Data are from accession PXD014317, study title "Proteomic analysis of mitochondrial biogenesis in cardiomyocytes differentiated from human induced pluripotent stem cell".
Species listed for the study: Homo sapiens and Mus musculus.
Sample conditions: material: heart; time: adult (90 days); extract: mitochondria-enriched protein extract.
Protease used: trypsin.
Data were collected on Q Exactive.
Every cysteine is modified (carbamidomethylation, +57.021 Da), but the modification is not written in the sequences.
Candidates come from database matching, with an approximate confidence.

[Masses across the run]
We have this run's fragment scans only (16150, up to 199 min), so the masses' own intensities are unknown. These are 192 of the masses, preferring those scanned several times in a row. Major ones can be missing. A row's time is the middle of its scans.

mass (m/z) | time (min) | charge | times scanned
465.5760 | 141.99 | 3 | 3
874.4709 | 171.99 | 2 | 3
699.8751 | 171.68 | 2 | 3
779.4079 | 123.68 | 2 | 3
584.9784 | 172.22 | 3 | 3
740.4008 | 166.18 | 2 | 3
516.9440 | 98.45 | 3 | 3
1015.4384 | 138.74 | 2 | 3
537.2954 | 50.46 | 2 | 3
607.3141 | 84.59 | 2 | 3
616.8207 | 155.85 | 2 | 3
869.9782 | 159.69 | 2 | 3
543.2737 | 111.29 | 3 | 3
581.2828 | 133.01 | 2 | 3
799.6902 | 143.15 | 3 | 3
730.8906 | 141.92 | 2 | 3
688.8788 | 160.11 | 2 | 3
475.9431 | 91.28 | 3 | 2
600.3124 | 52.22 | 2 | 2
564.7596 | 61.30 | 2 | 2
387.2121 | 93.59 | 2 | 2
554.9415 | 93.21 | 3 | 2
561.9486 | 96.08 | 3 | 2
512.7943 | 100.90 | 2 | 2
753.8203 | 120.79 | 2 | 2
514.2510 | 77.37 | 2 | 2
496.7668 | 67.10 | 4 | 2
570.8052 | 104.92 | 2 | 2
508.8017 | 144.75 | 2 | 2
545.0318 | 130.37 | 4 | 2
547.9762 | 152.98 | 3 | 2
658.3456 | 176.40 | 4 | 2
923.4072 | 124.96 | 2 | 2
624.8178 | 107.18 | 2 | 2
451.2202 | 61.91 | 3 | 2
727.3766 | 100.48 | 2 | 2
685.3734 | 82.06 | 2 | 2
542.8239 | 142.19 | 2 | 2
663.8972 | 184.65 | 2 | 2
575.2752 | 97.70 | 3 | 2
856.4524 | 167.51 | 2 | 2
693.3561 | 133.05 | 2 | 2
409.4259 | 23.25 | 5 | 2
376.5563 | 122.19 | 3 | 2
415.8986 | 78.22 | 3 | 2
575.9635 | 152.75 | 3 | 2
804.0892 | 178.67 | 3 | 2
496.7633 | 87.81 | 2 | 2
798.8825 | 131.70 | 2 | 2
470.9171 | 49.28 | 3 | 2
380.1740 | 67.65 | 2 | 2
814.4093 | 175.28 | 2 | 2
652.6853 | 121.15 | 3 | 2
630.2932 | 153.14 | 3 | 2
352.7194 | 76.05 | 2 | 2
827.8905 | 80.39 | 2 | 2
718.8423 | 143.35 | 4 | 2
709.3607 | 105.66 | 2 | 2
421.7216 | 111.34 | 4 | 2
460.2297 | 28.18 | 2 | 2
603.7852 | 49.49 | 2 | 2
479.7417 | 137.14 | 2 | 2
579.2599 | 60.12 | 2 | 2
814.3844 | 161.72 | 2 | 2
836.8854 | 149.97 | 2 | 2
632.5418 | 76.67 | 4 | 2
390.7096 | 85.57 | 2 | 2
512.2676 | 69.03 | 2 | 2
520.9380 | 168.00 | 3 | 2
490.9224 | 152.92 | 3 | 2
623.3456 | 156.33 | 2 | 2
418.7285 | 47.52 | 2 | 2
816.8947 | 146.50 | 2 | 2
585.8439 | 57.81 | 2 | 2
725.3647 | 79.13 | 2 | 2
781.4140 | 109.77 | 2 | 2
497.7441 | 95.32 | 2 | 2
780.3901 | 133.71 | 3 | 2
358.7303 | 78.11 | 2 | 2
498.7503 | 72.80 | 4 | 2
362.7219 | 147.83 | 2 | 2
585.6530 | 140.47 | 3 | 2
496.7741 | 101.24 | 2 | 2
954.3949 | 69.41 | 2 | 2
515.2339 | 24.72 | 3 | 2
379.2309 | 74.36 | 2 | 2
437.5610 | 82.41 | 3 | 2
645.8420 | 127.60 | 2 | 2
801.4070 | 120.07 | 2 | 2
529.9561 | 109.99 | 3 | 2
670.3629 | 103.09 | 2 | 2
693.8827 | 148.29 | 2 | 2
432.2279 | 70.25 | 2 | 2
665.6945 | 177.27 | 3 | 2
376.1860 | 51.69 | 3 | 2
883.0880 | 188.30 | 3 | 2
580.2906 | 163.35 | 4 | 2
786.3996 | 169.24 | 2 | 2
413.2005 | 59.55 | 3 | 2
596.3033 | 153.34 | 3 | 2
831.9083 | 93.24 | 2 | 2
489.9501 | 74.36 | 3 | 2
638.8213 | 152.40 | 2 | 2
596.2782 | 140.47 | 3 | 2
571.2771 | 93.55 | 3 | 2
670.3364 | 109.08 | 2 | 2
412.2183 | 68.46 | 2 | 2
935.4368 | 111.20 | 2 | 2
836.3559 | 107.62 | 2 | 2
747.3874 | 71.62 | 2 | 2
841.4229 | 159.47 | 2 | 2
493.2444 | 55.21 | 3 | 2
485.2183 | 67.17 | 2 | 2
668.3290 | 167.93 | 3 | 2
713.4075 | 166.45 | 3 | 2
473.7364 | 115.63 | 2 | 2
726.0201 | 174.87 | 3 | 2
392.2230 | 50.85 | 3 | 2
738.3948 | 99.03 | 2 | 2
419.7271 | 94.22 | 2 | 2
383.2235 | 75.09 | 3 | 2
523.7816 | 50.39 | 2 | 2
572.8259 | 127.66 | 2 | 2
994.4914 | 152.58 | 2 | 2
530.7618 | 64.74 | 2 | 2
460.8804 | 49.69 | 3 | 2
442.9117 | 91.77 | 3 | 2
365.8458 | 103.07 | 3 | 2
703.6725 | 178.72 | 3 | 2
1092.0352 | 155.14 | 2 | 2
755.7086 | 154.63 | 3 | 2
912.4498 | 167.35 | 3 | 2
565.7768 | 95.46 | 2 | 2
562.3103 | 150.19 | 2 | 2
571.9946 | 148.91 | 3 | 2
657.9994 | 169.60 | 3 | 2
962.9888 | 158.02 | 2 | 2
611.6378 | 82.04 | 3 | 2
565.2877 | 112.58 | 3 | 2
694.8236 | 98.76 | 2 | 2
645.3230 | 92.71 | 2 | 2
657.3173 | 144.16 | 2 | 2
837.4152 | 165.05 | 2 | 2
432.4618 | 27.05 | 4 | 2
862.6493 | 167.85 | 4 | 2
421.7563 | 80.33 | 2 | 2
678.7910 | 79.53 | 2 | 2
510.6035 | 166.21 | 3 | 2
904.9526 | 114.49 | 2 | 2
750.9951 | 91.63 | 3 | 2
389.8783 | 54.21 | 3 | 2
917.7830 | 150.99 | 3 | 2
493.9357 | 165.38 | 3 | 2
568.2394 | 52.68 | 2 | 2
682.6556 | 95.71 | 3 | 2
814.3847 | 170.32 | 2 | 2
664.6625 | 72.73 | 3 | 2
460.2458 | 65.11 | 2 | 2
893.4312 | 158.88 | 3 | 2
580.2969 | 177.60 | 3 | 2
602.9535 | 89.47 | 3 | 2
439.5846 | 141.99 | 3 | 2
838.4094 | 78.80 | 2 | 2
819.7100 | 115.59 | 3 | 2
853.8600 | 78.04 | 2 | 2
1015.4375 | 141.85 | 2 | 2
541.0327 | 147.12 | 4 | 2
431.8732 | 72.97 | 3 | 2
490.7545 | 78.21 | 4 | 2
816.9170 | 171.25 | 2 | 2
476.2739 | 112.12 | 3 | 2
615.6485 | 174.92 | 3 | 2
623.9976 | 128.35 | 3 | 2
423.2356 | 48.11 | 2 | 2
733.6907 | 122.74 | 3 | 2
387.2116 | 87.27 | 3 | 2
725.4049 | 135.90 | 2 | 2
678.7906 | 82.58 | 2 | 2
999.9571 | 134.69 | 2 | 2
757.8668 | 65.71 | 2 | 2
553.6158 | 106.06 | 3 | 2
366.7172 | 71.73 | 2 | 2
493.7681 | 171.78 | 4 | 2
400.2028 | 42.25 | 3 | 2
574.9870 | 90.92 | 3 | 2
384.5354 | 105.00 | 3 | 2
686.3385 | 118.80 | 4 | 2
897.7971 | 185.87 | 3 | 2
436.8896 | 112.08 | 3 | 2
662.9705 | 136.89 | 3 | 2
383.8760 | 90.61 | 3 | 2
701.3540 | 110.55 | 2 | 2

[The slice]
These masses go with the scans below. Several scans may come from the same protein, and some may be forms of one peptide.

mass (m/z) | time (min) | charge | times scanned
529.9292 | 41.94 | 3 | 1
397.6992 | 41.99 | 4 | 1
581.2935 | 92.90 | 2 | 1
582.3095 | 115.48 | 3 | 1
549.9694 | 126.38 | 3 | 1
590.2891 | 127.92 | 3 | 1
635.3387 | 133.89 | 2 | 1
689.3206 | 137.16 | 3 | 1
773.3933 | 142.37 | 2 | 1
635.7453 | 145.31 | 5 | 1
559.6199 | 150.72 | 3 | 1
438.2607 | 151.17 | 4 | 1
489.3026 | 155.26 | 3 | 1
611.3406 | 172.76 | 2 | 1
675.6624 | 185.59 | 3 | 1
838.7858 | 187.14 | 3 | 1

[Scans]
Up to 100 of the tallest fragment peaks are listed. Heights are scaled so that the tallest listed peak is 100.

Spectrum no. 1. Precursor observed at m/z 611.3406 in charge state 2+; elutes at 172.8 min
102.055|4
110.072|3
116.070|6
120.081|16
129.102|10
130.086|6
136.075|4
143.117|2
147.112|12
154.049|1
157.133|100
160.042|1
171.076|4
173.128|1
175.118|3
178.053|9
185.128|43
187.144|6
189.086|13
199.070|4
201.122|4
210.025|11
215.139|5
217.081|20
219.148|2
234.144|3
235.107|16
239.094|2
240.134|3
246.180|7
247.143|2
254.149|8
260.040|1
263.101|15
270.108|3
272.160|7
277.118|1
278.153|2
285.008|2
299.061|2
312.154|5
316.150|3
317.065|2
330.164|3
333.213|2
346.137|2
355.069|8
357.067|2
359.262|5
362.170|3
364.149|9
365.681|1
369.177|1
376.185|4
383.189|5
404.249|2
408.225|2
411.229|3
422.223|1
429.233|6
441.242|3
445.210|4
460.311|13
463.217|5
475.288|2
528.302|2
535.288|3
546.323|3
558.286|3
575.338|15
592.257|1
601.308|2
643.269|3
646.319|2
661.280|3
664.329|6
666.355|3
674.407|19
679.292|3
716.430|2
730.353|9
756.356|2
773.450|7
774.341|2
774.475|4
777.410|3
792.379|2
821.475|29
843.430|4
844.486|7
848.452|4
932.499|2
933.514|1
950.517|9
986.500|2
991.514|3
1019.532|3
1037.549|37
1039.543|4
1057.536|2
Interpretation: ALSEFVDTLVK
Conf.: 0.99
Close rivals: none
From: [Pyruvate dehydrogenase (acetyl-transferring)] kinase isozyme 4, mitochondrial (Pdk4, O70571)
Explained peaks:
- 157.133: a2
- 185.128: b2
- 1037.549: y9
- 821.475: y7
- 217.081: internal SE
- 674.407: y6
- 120.081: immonium F
- 575.338: y5
- 460.311: y4
- 189.086: internal SE-CO
- 147.112: y1
- 129.102: y1-H2O
- 364.149: internal SEF
- 950.517: y8
- 254.149: b3-H2O
- 272.160: b3
- 246.180: y2
- 187.144: internal TL-CO
- 130.086: y1-NH3
- 429.233: internal VDTL
- 463.217: internal SEFV
- 383.189: b4-H2O
- 359.262: y3
- 312.154: internal LSE-H2O
- 215.139: internal TL
- 201.122: internal LS
- 102.055: immonium E
- 199.070: internal SE-H2O
- 376.185: internal EFV
- 330.164: internal LSE
- 1019.532: y9-H2O
- 362.170: internal FVD
- 316.150: internal VDT
- 932.499: y8-H2O
- 219.148: internal FV-CO
- 247.143: internal FV
- 346.137: internal SEF-H2O
- 173.128: internal LS-CO
- 277.118: internal EF

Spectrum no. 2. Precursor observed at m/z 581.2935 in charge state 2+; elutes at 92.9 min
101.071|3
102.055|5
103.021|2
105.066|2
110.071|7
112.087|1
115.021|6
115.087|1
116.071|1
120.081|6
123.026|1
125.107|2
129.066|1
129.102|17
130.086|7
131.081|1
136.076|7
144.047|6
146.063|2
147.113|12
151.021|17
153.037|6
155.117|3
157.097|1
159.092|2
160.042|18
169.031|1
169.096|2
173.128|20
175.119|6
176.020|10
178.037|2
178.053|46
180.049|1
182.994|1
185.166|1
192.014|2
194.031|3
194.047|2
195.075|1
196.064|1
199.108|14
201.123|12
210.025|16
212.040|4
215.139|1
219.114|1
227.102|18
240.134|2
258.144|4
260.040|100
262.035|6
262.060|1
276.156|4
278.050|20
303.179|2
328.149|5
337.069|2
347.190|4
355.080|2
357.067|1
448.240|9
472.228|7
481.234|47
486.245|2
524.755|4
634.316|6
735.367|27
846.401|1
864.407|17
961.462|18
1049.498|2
Interpretation: LSPETWTAEK
Conf.: 0.99
Close rivals: none
From: NADH dehydrogenase [ubiquinone] 1 alpha subcomplex assembly factor 4 (Ndufaf4, Q9D1H6)
Explained peaks:
- 481.234: y8²⁺
- 735.367: y6
- 173.128: a2
- 961.462: y8
- 864.407: y7
- 129.102: y1-H2O
- 201.123: b2
- 147.113: y1
- 448.240: y4
- 130.086: y1-NH3
- 472.228: y8-H2O²⁺
- 634.316: y5
- 102.055: immonium E
- 328.149: internal PET
- 347.190: y3
- 276.156: y2
- 524.755: y9²⁺
- 258.144: y2-H2O
- 159.092: immonium W
- 846.401: y7-H2O

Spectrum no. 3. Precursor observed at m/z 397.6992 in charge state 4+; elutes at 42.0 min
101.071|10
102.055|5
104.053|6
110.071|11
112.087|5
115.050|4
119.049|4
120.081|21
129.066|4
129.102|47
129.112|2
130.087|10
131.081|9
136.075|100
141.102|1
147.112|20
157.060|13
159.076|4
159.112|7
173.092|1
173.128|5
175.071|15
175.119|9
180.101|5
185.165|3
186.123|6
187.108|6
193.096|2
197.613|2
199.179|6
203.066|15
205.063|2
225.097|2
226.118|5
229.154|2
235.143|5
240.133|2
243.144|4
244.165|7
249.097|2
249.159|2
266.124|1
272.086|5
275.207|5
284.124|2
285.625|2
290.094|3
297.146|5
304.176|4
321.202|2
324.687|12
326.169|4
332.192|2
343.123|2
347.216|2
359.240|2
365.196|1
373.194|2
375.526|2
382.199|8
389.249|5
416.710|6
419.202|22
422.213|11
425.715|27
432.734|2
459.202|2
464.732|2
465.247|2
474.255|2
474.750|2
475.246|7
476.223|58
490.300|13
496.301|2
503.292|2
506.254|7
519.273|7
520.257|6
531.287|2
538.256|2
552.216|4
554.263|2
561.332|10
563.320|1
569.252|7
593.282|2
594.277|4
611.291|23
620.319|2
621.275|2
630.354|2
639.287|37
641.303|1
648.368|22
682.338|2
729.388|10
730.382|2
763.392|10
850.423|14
Interpretation: RFDGYVSDSATNKK
Conf.: 0.99
Close rivals: none
From: Long-chain fatty acid transport protein 1 (Slc27a1, Q60714)
Explained peaks:
- 136.075: immonium Y
- 476.223: b4
- 129.102: y1-H2O
- 639.287: b5
- 425.715: y8²⁺
- 611.291: a5
- 419.202: b3
- 648.368: y6
- 120.081: immonium F
- 147.112: y1
- 175.071: internal SD-CO
- 203.066: internal SD
- 850.423: y8
- 490.300: y4
- 324.687: y6²⁺
- 763.392: y7
- 561.332: y5
- 130.087: y1-NH3
- 131.081: internal SA-CO
- 382.199: y7²⁺
- 159.112: internal VS-CO
- 475.246: y9²⁺
- 187.108: internal VS
- 416.710: y8-H2O²⁺
- 112.087: immonium R-NH3
- 389.249: y3
- 275.207: y2
- 159.076: internal SA
- 304.176: b2
- 243.144: internal NK
- 621.275: b5-H2O
- 373.194: y7-H2O²⁺
- 129.112: a1
- 630.354: y6-H2O
- 459.202: b4-NH3
- 173.092: internal AT

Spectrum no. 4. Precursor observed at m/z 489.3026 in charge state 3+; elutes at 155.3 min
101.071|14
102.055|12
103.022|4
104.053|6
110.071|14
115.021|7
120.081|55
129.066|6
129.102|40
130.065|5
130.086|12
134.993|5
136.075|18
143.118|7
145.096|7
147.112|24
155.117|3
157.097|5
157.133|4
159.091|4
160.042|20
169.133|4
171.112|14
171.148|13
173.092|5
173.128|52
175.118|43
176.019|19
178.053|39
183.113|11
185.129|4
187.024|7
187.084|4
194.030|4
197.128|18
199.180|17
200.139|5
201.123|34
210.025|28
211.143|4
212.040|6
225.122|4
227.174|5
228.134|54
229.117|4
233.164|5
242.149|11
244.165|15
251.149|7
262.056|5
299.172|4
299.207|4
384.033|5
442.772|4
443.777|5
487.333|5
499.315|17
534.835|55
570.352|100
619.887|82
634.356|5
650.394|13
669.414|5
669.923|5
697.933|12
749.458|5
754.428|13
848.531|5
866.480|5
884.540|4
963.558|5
Interpretation: AGVVAALLNVNLRR
Conf.: 0.99
Close rivals: none
From: Long-chain fatty acid transport protein 1 (Slc27a1, Q60714)
Explained peaks:
- 570.352: y10²⁺
- 619.887: y11²⁺
- 534.835: y9²⁺
- 228.134: b3
- 175.118: y1
- 499.315: y8²⁺
- 101.071: a2
- 754.428: y6-NH3
- 697.933: y13²⁺
- 242.149: internal VAA
- 129.066: b2
- 200.139: a3
- 669.414: y12²⁺
- 884.540: y7
- 442.772: y7²⁺

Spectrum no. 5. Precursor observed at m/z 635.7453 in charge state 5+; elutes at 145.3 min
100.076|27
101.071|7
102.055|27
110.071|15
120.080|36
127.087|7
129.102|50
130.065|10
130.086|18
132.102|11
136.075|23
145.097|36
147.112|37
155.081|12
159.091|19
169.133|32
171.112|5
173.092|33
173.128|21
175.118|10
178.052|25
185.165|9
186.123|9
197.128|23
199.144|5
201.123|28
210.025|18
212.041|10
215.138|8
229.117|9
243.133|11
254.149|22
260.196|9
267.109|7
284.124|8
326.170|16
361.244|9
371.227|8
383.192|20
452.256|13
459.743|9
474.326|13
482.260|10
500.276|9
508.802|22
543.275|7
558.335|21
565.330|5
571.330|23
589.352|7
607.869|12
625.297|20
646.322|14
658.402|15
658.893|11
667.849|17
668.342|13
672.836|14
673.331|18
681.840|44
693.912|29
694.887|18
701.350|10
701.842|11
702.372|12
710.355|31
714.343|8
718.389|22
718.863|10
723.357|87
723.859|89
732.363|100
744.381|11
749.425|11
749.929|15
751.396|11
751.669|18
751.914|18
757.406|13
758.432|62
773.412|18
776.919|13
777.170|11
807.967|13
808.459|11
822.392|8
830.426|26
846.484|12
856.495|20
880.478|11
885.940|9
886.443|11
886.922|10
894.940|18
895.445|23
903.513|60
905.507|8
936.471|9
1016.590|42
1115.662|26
Interpretation: ATVEHQENRPSLTPVEATVVLGKEDLTIK
Conf.: 0.99
Close rivals: none
From: [Pyruvate dehydrogenase (acetyl-transferring)] kinase isozyme 4, mitochondrial (Pdk4, O70571)
Explained peaks:
- 732.363: b13²⁺
- 723.859: b13-H2O²⁺+i
- 723.357: b13-H2O²⁺
- 758.432: y14²⁺
- 903.513: y8
- 129.102: y1-H2O
- 681.840: b12²⁺
- 1016.590: y9
- 147.112: y1
- 145.097: a2
- 173.092: b2
- 169.133: internal PV-CO
- 693.912: y13²⁺
- 201.123: internal TV
- 102.055: immonium E
- 1115.662: y10
- 830.426: b15²⁺
- 895.445: b16²⁺+i
- 571.330: y16³⁺
- 197.128: internal PV
- 718.389: y6
- 254.149: b3-H2O
- 508.802: y9²⁺
- 558.335: y10²⁺
- 173.128: internal TV-CO
- 856.495: y16²⁺
- 625.297: b11²⁺
- 383.192: b4-H2O
- 673.331: b12-NH3²⁺
- 894.940: b16²⁺
- 130.086: y1-NH3
- 326.170: internal PVE
- 110.071: immonium H
- 749.929: y14-H2O²⁺+i
- 672.836: b12-H2O²⁺
- 452.256: y8²⁺
- 474.326: y4
- 807.967: y15²⁺
- 846.484: y7
- 607.869: y11²⁺
- 155.081: b2-H2O
- 886.443: b16-H2O²⁺+i
- 749.425: y14-H2O²⁺
- 186.123: internal GK
- 229.117: internal VE
- 260.196: y2
- 361.244: y3
- 885.940: b16-H2O²⁺
- 215.138: internal LT
- 371.227: internal ATVV
- 101.071: immonium Q
- 589.352: y5
- 267.109: internal EH
- 199.144: internal VV
- 171.112: internal LG

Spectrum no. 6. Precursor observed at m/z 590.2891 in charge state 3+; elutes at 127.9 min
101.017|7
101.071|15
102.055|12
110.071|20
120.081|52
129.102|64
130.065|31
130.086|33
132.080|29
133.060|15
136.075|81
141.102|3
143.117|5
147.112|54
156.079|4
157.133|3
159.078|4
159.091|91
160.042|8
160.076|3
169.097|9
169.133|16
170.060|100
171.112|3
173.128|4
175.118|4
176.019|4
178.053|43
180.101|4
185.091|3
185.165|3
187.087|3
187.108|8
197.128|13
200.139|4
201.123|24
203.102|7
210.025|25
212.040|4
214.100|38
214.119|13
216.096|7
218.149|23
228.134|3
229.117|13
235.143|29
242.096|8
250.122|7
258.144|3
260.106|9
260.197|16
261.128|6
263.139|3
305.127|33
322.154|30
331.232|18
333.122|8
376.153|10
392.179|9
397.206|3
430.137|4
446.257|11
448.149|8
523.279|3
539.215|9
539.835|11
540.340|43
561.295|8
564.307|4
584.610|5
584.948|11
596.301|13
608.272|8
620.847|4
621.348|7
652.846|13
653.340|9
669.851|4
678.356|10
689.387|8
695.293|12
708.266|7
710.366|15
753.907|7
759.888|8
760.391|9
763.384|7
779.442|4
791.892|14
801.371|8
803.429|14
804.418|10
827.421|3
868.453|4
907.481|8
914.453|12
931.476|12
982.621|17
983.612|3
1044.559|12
Interpretation: WYDLM[Oxidation]IQNKDDLAK
Conf.: 0.99
Close rivals: none
From: Succinate-semialdehyde dehydrogenase, mitochondrial (Aldh5a1, Q8BWF0)
Explained peaks:
- 159.091: immonium W
- 136.075: immonium Y
- 129.102: y1-H2O
- 147.112: y1
- 130.086: y1-NH3
- 322.154: a2
- 201.123: y2-NH3
- 218.149: y2
- 331.232: y3
- 710.366: y12²⁺
- 101.071: immonium Q
- 791.892: y13²⁺
- 803.429: y7
- 596.301: y10²⁺
- 652.846: y11²⁺
- 914.453: y8-NH3
- 931.476: y8
- 1044.559: y9
- 446.257: y4
- 376.153: internal DLM[Oxidation]
- 678.356: y12-CH4SO²⁺
- 760.391: y13-CH4SO²⁺+i
- 392.179: internal YDL
- 539.215: internal YDLM[Oxidation]
- 561.295: y5
- 689.387: y6
- 759.888: y13-CH4SO²⁺
- 584.610: precursor-NH3³⁺
- 620.847: y11-CH4SO²⁺
- 564.307: y10-CH4SO²⁺
- 200.139: y2-H2O

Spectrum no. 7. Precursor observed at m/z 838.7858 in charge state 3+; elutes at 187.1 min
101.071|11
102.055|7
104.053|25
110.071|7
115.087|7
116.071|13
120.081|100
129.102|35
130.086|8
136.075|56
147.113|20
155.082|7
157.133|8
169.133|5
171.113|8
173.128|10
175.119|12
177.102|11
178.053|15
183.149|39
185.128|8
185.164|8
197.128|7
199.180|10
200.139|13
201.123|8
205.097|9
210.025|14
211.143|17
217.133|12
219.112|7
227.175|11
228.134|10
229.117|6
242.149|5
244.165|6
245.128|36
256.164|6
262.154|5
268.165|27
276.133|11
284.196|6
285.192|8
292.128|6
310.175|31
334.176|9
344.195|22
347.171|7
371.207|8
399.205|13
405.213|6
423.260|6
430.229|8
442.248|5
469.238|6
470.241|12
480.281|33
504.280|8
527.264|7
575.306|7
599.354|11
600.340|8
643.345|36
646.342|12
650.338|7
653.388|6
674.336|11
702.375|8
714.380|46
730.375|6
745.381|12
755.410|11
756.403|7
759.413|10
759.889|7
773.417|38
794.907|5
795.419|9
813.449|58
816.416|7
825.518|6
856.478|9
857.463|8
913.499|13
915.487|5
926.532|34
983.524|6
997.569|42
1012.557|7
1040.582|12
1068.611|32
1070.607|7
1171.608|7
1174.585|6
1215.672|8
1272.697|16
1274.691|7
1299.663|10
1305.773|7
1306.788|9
Interpretation: AKETPFVPIGMAGFAAIVAYGLYK
Conf.: 0.99
Close rivals: none
From: HIG1 domain family member 1A, mitochondrial (Higd1a, Q9JLR9)
Explained peaks:
- 120.081: immonium F
- 813.449: y7
- 136.075: immonium Y
- 714.380: y6
- 997.569: y9
- 183.149: internal PI-CO
- 773.417: b7
- 643.345: y5
- 245.128: internal PF
- 129.102: y1-H2O
- 926.532: y8
- 480.281: y4
- 1068.611: y10
- 310.175: y2
- 268.165: internal PIG
- 104.053: immonium M
- 344.195: internal PFV
- 147.113: y1
- 211.143: internal PI
- 1272.697: y12
- 200.139: b2
- 399.205: internal PIGM
- 1040.582: b10
- 470.241: internal PIGMA
- 217.133: internal PF-CO
- 276.133: internal AGF
- 177.102: internal GF-CO
- 755.410: b7-H2O
- 1299.663: b13
- 205.097: internal GF
- 334.176: internal VAY
- 430.229: b4
- 1215.672: y11
- 157.133: internal AI-CO
- 171.113: internal IG
- 130.086: y1-NH3
- 185.128: internal AI
- 219.112: internal FA
- 527.264: internal PIGMAG
- 650.338: b13²⁺
- 197.128: internal VP
- 347.171: internal AGFA
- 1171.608: b11
- 102.055: immonium E
- 423.260: y3
- 284.196: internal AIV
- 292.128: internal AYG
- 405.213: internal AYGL
- 256.164: internal AAI
- 794.907: b16²⁺
- 169.133: internal VP-CO

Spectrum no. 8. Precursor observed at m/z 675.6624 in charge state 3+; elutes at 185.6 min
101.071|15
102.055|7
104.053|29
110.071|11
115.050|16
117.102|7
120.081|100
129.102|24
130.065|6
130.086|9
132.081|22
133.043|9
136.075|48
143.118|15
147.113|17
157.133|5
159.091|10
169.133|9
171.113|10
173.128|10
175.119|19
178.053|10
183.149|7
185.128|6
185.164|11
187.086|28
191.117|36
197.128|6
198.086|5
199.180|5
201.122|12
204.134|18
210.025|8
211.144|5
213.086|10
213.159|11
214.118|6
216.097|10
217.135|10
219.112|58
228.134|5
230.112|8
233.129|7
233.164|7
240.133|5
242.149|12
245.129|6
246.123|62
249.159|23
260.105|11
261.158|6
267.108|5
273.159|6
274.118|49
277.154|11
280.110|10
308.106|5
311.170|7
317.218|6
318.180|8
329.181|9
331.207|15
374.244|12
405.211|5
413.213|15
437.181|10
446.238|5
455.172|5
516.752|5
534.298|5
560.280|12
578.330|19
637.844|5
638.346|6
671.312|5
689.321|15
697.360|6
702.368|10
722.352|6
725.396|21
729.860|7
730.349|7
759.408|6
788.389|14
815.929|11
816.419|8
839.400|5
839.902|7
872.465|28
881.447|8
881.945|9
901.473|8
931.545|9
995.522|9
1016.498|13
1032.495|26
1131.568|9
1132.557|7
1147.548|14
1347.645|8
Interpretation: SWYIQSLMDLVEFHEK
Conf.: 0.99
Close rivals: none
From: [Pyruvate dehydrogenase (acetyl-transferring)] kinase isozyme 4, mitochondrial (Pdk4, O70571)
Explained peaks:
- 120.081: immonium F
- 246.123: a2
- 274.118: b2
- 136.075: immonium Y
- 104.053: immonium M
- 129.102: y1-H2O
- 147.113: y1
- 413.213: y3
- 689.321: y5
- 101.071: immonium Q
- 1147.548: y9
- 788.389: y6
- 1016.498: y8
- 560.280: y4
- 110.071: immonium H
- 437.181: b3
- 159.091: immonium W
- 130.086: y1-NH3
- 329.181: internal IQS
- 1347.645: y11
- 901.473: y7
- 311.170: internal IQS-H2O
- 102.055: immonium E
- 130.065: y2-NH3²⁺
- 405.211: internal YIQ
- 671.312: y5-H2O

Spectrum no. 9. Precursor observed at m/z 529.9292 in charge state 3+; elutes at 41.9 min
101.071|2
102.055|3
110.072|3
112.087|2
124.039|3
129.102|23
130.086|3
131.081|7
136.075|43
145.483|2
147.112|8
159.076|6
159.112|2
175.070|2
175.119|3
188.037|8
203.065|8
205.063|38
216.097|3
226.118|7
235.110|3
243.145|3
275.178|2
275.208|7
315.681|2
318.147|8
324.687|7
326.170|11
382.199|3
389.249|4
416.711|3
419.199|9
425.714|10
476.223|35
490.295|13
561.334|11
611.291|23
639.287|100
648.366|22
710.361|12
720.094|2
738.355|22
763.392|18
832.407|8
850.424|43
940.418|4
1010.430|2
Same neutral mass as scan 3, at another charge and at about the same time. Shared peaks include scan 3's y4, y5, y6, y6²⁺, y7, y7²⁺, y8 and y8²⁺.
Interpretation: RFDGYVSDSATNKK
Conf.: 0.99
Close rivals: none
From: Long-chain fatty acid transport protein 1 (Slc27a1, Q60714)
Explained peaks:
- 639.287: b5
- 850.424: y8
- 136.075: immonium Y
- 476.223: b4
- 129.102: y1-H2O
- 611.291: a5
- 648.366: y6
- 738.355: b6
- 763.392: y7
- 490.295: y4
- 710.361: a6
- 561.334: y5
- 425.714: y8²⁺
- 419.199: b3
- 832.407: y8-H2O
- 203.065: internal SD
- 147.112: y1
- 131.081: internal SA-CO
- 324.687: y6²⁺
- 275.208: y2
- 159.076: internal SA
- 940.418: b8
- 389.249: y3
- 382.199: y7²⁺
- 216.097: internal TN
- 243.145: internal NK
- 130.086: y1-NH3
- 416.711: y8-H2O²⁺
- 112.087: immonium R-NH3
- 315.681: y6-H2O²⁺
- 175.070: internal SD-CO

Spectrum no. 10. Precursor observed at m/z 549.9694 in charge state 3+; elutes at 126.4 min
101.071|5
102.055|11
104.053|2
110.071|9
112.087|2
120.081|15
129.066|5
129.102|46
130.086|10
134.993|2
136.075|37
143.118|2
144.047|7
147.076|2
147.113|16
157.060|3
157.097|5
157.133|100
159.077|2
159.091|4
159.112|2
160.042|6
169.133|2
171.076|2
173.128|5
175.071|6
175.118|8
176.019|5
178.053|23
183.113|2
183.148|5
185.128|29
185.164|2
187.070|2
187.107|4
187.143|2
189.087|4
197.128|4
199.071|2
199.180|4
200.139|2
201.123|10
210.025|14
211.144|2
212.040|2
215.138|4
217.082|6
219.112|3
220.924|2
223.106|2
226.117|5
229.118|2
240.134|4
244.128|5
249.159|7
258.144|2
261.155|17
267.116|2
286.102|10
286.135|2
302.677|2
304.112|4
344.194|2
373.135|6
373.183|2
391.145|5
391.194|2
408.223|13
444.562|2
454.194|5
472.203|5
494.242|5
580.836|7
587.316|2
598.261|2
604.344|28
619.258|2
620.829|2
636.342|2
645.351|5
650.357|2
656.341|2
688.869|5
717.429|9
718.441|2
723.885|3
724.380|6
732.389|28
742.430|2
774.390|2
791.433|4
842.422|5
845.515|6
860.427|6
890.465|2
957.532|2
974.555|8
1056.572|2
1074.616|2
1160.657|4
Interpretation: ALSSESVEKLPVFNK
Conf.: 0.99
Close rivals: none
From: [Pyruvate dehydrogenase (acetyl-transferring)] kinase isozyme 4, mitochondrial (Pdk4, O70571)
Explained peaks:
- 157.133: a2
- 129.102: y1-H2O
- 185.128: b2
- 732.389: y13²⁺
- 604.344: y5
- 261.155: y2
- 147.113: y1
- 120.081: immonium F
- 408.223: y3
- 102.055: immonium E
- 201.123: internal LS
- 286.102: internal SSE-H2O
- 130.086: y1-NH3
- 717.429: y6
- 974.555: y8
- 580.836: y10²⁺
- 845.515: y7
- 175.071: internal SS
- 217.082: internal SE
- 688.869: y12²⁺
- 173.128: internal LS-CO
- 244.128: y2-NH3
- 183.148: internal LP-CO
- 391.145: internal SSES
- 645.351: y11²⁺
- 1160.657: y10
- 240.134: internal EK-H2O
- 189.087: internal SE-CO
- 197.128: internal PV
- 304.112: internal SSE
- 187.107: internal SV
- 157.060: internal SS-H2O
- 344.194: internal PVF
- 199.071: internal SE-H2O
- 391.194: y3-NH3
- 147.076: internal SS-CO
- 183.113: internal LS-H2O
- 211.144: internal LP
- 957.532: y8-NH3
- 229.118: internal VE
- 302.677: y5²⁺
- 169.133: internal PV-CO
- 159.112: internal SV-CO
- 258.144: internal EK
- 587.316: y5-NH3

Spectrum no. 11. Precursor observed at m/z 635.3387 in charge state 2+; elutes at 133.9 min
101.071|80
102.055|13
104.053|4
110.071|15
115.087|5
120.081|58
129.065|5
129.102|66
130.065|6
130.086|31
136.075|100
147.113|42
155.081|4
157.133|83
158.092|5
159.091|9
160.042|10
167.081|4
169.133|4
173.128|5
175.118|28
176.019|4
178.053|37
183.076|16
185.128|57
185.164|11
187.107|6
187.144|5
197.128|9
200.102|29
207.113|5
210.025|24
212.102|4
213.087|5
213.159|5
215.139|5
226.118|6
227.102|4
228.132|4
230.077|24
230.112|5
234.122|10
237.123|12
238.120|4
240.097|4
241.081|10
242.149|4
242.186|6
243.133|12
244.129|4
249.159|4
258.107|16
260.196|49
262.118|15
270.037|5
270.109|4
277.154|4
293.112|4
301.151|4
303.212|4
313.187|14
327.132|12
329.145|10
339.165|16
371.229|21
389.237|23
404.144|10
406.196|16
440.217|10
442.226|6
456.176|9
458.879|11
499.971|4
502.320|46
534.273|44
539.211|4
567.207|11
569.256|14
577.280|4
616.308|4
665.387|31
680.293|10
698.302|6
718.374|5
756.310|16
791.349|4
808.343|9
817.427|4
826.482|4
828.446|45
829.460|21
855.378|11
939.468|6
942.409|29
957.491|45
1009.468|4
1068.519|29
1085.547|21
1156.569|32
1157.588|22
Interpretation: IAQEYYLELK
Conf.: 0.99
Close rivals: none
From: NADH dehydrogenase [ubiquinone] 1 alpha subcomplex assembly factor 4 (Ndufaf4, Q9D1H6)
Explained peaks:
- 136.075: immonium Y
- 157.133: a2
- 101.071: immonium Q
- 129.102: y1-H2O
- 185.128: b2
- 260.196: y2
- 502.320: y4
- 828.446: y6
- 957.491: y7
- 534.273: y8-H2O²⁺
- 147.113: y1
- 1156.569: y9
- 665.387: y5
- 130.086: y1-NH3
- 200.102: internal AQ
- 1068.519: y8-NH3
- 389.237: y3
- 371.229: y3-H2O
- 1085.547: y8
- 258.107: internal QE
- 406.196: internal YLE
- 569.256: internal EYYL
- 313.187: b3
- 102.055: immonium E
- 327.132: internal YY
- 243.133: internal LE
- 440.217: internal YYL
- 329.145: internal AQE
- 456.176: internal EYY
- 242.186: y2-H2O
- 442.226: b4
- 939.468: y7-H2O
- 230.112: internal QE-CO
- 215.139: internal LE-CO
- 293.112: internal EY
- 277.154: internal YL
- 249.159: internal YL-CO
- 240.097: internal QE-H2O

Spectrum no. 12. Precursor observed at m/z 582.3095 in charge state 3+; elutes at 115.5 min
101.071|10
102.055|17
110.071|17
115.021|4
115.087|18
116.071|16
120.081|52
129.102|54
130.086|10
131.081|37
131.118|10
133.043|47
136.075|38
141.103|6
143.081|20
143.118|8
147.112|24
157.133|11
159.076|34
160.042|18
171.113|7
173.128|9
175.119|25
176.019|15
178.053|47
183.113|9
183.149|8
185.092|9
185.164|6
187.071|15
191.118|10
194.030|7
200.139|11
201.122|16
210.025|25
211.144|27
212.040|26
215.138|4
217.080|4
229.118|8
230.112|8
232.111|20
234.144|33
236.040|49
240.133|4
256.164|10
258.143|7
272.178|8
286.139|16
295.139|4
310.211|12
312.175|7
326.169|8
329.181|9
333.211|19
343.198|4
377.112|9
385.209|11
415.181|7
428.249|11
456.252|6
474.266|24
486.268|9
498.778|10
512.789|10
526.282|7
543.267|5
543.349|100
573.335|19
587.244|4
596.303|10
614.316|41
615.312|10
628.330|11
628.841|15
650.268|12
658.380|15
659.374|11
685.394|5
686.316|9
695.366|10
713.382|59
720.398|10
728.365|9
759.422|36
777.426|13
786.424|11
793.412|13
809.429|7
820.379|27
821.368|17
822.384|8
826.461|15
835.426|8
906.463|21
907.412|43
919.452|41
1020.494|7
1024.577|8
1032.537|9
Interpretation: AKEVGEVLCTDPLVSK
Conf.: 0.99
Close rivals: none
From: Succinate-semialdehyde dehydrogenase, mitochondrial (Aldh5a1, Q8BWF0)
Explained peaks:
- 543.349: y5
- 713.382: b7
- 129.102: y1-H2O
- 133.043: immonium C(cam)
- 919.452: y8
- 614.316: b6
- 759.422: y7
- 234.144: y2
- 147.112: y1
- 333.211: y3
- 102.055: immonium E
- 286.139: internal EVG
- 658.380: y6
- 826.461: b8
- 310.211: internal PLV
- 200.139: b2
- 428.249: b4
- 385.209: internal VGEV
- 596.303: b6-H2O
- 695.366: b7-H2O
- 130.086: y1-NH3
- 329.181: b3
- 377.112: internal CTD
- 183.113: b2-NH3
- 1032.537: y9
- 272.178: y5²⁺
- 326.169: internal DPL
- 415.181: internal EVGE
- 215.138: y4-NH3²⁺
Likely also present: NKDTGTYEDFVEGLR, 3+, precursor 581.94. Ions: y1 175.119, y4 474.266, y5 573.335, y6 720.398, y7 835.426

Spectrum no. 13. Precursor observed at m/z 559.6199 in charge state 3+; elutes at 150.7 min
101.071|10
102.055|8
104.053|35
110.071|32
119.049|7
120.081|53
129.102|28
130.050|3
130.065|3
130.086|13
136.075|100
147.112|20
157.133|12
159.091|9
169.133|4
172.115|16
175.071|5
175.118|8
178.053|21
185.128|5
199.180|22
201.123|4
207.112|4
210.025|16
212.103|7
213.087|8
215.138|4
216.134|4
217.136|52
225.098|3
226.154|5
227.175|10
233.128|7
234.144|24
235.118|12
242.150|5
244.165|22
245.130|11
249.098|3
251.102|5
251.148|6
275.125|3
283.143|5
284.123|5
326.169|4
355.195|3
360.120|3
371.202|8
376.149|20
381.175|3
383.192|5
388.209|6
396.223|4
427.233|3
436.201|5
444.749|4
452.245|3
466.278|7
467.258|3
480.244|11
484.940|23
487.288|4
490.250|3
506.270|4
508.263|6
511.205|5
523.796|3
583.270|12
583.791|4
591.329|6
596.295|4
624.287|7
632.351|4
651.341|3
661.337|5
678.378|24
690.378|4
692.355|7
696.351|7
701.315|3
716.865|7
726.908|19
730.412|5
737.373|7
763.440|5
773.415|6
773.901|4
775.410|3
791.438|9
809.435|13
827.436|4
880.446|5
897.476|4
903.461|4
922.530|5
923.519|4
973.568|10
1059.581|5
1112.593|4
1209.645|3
Interpretation: MLMNQHILIFSDSK
Conf.: 0.99
Close rivals: none
From: [Pyruvate dehydrogenase (acetyl-transferring)] kinase isozyme 4, mitochondrial (Pdk4, O70571)
Explained peaks:
- 120.081: immonium F
- 217.136: a2
- 104.053: immonium M
- 110.071: immonium H
- 129.102: y1-H2O
- 234.144: y2
- 147.112: y1
- 809.435: y7
- 130.086: y1-NH3
- 583.270: y5
- 245.130: b2
- 101.071: immonium Q
- 791.438: y7-H2O
- 696.351: y6
- 716.865: y12²⁺
- 773.415: y13²⁺
- 436.201: y4
- 922.530: y8
- 1059.581: y9
- 511.205: internal MNQH
- 216.134: y2-H2O
- 396.223: y7-H2O²⁺
- 651.341: y11²⁺

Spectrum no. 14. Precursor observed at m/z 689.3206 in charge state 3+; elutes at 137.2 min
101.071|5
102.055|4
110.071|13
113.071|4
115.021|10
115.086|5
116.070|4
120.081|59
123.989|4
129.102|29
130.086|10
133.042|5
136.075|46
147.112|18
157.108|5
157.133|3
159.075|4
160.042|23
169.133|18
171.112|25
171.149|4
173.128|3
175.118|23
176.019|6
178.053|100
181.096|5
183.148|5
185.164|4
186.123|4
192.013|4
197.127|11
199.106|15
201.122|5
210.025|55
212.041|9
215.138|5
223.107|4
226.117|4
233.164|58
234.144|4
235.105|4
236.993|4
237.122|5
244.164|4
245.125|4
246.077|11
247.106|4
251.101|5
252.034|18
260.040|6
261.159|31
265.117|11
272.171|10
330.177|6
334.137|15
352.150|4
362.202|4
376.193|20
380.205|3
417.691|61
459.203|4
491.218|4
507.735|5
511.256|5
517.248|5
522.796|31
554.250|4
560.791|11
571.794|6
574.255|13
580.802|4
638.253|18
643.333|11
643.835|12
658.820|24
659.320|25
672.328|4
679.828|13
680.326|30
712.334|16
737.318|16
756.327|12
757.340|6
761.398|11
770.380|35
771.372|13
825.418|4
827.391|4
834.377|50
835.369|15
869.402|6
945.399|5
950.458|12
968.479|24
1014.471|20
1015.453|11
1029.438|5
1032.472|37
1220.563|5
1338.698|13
Interpretation: LFSYTYSTAPTPVM[Oxidation]DNSR
Conf.: 0.99
Close rivals: none
From: [Pyruvate dehydrogenase (acetyl-transferring)] kinase isozyme 4, mitochondrial (Pdk4, O70571)
Explained peaks:
- 417.691: y7²⁺
- 120.081: immonium F
- 233.164: a2
- 834.377: y7
- 136.075: immonium Y
- 1032.472: y9
- 770.380: y7-CH4SO
- 261.159: b2
- 968.479: y9-CH4SO
- 175.118: y1
- 1014.471: y9-H2O
- 376.193: y3
- 638.253: y5
- 737.318: y6
- 334.137: internal SYT-H2O
- 574.255: y5-CH4SO
- 1015.453: y9-NH3
- 330.177: b3-H2O
- 507.735: y9-H2O²⁺
- 511.256: b4
- 157.108: y1-H2O
- 352.150: internal SYT
- 491.218: y4
- 245.125: y2-NH3
- 459.203: y8-H2O²⁺

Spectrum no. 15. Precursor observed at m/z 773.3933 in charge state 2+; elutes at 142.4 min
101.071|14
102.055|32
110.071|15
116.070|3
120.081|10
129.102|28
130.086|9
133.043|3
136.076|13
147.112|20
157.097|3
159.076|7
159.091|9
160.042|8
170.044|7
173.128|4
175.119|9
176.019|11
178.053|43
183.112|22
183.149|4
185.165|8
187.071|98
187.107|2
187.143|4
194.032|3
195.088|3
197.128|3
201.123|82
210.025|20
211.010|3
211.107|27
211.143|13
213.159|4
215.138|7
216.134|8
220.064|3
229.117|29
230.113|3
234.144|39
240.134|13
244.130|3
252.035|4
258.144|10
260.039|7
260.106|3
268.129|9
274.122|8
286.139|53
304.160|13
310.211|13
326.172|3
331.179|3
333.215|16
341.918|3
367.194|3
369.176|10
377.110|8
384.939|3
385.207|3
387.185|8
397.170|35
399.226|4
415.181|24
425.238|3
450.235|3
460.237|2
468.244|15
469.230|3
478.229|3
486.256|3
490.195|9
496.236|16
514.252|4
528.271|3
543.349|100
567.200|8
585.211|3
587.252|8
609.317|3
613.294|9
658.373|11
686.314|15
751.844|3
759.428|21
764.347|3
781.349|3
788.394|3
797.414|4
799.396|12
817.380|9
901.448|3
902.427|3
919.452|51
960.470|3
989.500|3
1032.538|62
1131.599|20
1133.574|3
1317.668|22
Relative to scan 12, this peptide measures about 199.13 Da lighter. The peaks in common include scan 12's y1, y2, y3, y5, y6, y7, y8 and y9. Shifted by that mass: scan 12's b4 to 229.117 (b2 here), b6 to 415.181 (b4 here), b7 to 514.252 (b5 here).
Interpretation: EVGEVLCTDPLVSK
Conf.: 0.99
Close rivals: none
From: Succinate-semialdehyde dehydrogenase, mitochondrial (Aldh5a1, Q8BWF0)
Explained peaks:
- 543.349: y5
- 187.071: internal GE
- 201.123: a2
- 1032.538: y9
- 286.139: b3
- 919.452: y8
- 234.144: y2
- 397.170: b4-H2O
- 102.055: a1
- 229.117: b2
- 129.102: y1-H2O
- 211.107: b2-H2O
- 415.181: b4
- 1317.668: y12
- 759.428: y7
- 1131.599: y10
- 147.112: y1
- 333.215: y3
- 496.236: b5-H2O
- 211.143: internal PL
- 310.211: internal PLV
- 658.373: y6
- 258.144: a3
- 268.129: b3-H2O
- 490.195: internal LCTD
- 130.086: y1-NH3
- 274.122: internal LC
- 185.165: internal VL-CO
- 216.134: y2-H2O
- 377.110: internal CTD
- 387.185: a4
- 159.076: internal GE-CO
- 514.252: b5
- 399.226: internal GEVL
- 183.149: internal PL-CO
- 213.159: internal VL
- 609.317: b6-H2O
- 902.427: y8-NH3
- 133.043: immonium C(cam)
- 385.207: internal VGEV
- 901.448: y8-H2O
- 486.256: a5
- 326.172: internal DPL
- 425.238: internal DPLV
- 157.097: internal VG
- 187.107: internal VS

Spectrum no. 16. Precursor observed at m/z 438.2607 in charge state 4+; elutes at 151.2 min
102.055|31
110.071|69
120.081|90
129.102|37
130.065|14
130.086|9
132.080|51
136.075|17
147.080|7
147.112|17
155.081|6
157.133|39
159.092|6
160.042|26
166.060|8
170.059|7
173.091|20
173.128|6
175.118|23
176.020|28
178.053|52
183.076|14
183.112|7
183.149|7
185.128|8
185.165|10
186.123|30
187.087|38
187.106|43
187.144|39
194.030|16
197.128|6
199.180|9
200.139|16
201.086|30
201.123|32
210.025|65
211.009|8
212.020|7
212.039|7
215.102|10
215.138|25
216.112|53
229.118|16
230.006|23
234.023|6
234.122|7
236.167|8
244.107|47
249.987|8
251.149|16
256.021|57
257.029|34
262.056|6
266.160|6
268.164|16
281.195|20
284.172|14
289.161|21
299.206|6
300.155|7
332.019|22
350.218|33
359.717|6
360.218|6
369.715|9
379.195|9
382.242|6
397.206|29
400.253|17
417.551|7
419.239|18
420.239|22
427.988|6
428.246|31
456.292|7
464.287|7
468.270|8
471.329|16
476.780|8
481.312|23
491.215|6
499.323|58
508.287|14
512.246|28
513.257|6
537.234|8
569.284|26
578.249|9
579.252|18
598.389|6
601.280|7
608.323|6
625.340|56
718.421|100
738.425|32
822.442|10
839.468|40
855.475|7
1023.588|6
Interpretation: GKITVVEALTLLNNHK
Conf.: 0.99
Close rivals: none
From: NADH dehydrogenase [ubiquinone] 1 alpha subcomplex assembly factor 4 (Ndufaf4, Q9D1H6)
Explained peaks:
- 110.071: immonium H
- 499.323: b5
- 625.340: y5
- 839.468: y7
- 129.102: y1-H2O
- 738.425: y6
- 102.055: immonium E
- 186.123: b2
- 481.312: b5-H2O
- 420.239: y7²⁺
- 281.195: b3-H2O
- 147.112: y1
- 400.253: b4
- 471.329: a5
- 284.172: y2
- 822.442: y7-NH3
- 369.715: y6²⁺
- 130.086: y1-NH3
- 468.270: y8-NH3²⁺
- 476.780: y8²⁺
- 300.155: internal VEA
- 382.242: b4-H2O
- 598.389: b6
- 1023.588: y9
- 266.160: y2-H2O
- 299.206: b3

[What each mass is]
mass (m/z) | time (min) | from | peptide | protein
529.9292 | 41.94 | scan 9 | RFDGYVSDSATNKK | Slc27a1
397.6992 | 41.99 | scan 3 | RFDGYVSDSATNKK | Slc27a1
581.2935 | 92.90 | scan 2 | LSPETWTAEK | Ndufaf4
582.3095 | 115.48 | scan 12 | AKEVGEVLCTDPLVSK | Aldh5a1
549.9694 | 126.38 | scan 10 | ALSSESVEKLPVFNK | Pdk4
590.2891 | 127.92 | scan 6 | WYDLM[Oxidation]IQNKDDLAK | Aldh5a1
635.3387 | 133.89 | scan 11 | IAQEYYLELK | Ndufaf4
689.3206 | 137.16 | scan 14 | LFSYTYSTAPTPVM[Oxidation]DNSR | Pdk4
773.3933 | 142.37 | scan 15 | EVGEVLCTDPLVSK | Aldh5a1
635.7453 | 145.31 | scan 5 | ATVEHQENRPSLTPVEATVVLGKEDLTIK | Pdk4
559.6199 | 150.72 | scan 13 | MLMNQHILIFSDSK | Pdk4
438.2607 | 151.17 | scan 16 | GKITVVEALTLLNNHK | Ndufaf4
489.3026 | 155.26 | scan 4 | AGVVAALLNVNLRR | Slc27a1
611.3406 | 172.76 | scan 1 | ALSEFVDTLVK | Pdk4
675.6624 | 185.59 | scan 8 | SWYIQSLMDLVEFHEK | Pdk4
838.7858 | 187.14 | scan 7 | AKETPFVPIGMAGFAAIVAYGLYK | Higd1a

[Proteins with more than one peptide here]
- Scans 1, 5, 8, 10, 13 and 14: 6 peptides of [Pyruvate dehydrogenase (acetyl-transferring)] kinase isozyme 4, mitochondrial (Pdk4, O70571). These scans cover residues 90-105, 112-122, 171-184, 262-290, 306-323 and 366-380 of its 412 residues.
- Scans 2, 11 and 16: 3 peptides of NADH dehydrogenase [ubiquinone] 1 alpha subcomplex assembly factor 4 (Ndufaf4, Q9D1H6). These scans cover residues 110-145 of its 173 residues.
- Scans 3, 4 and 9: 2 peptides of Long-chain fatty acid transport protein 1 (Slc27a1, Q60714). These scans cover residues 151-164 and 462-475 of its 646 residues.
- Scans 6, 12 and 15: 3 peptides of Succinate-semialdehyde dehydrogenase, mitochondrial (Aldh5a1, Q8BWF0). These scans cover residues 115-128 and 252-267 of its 523 residues.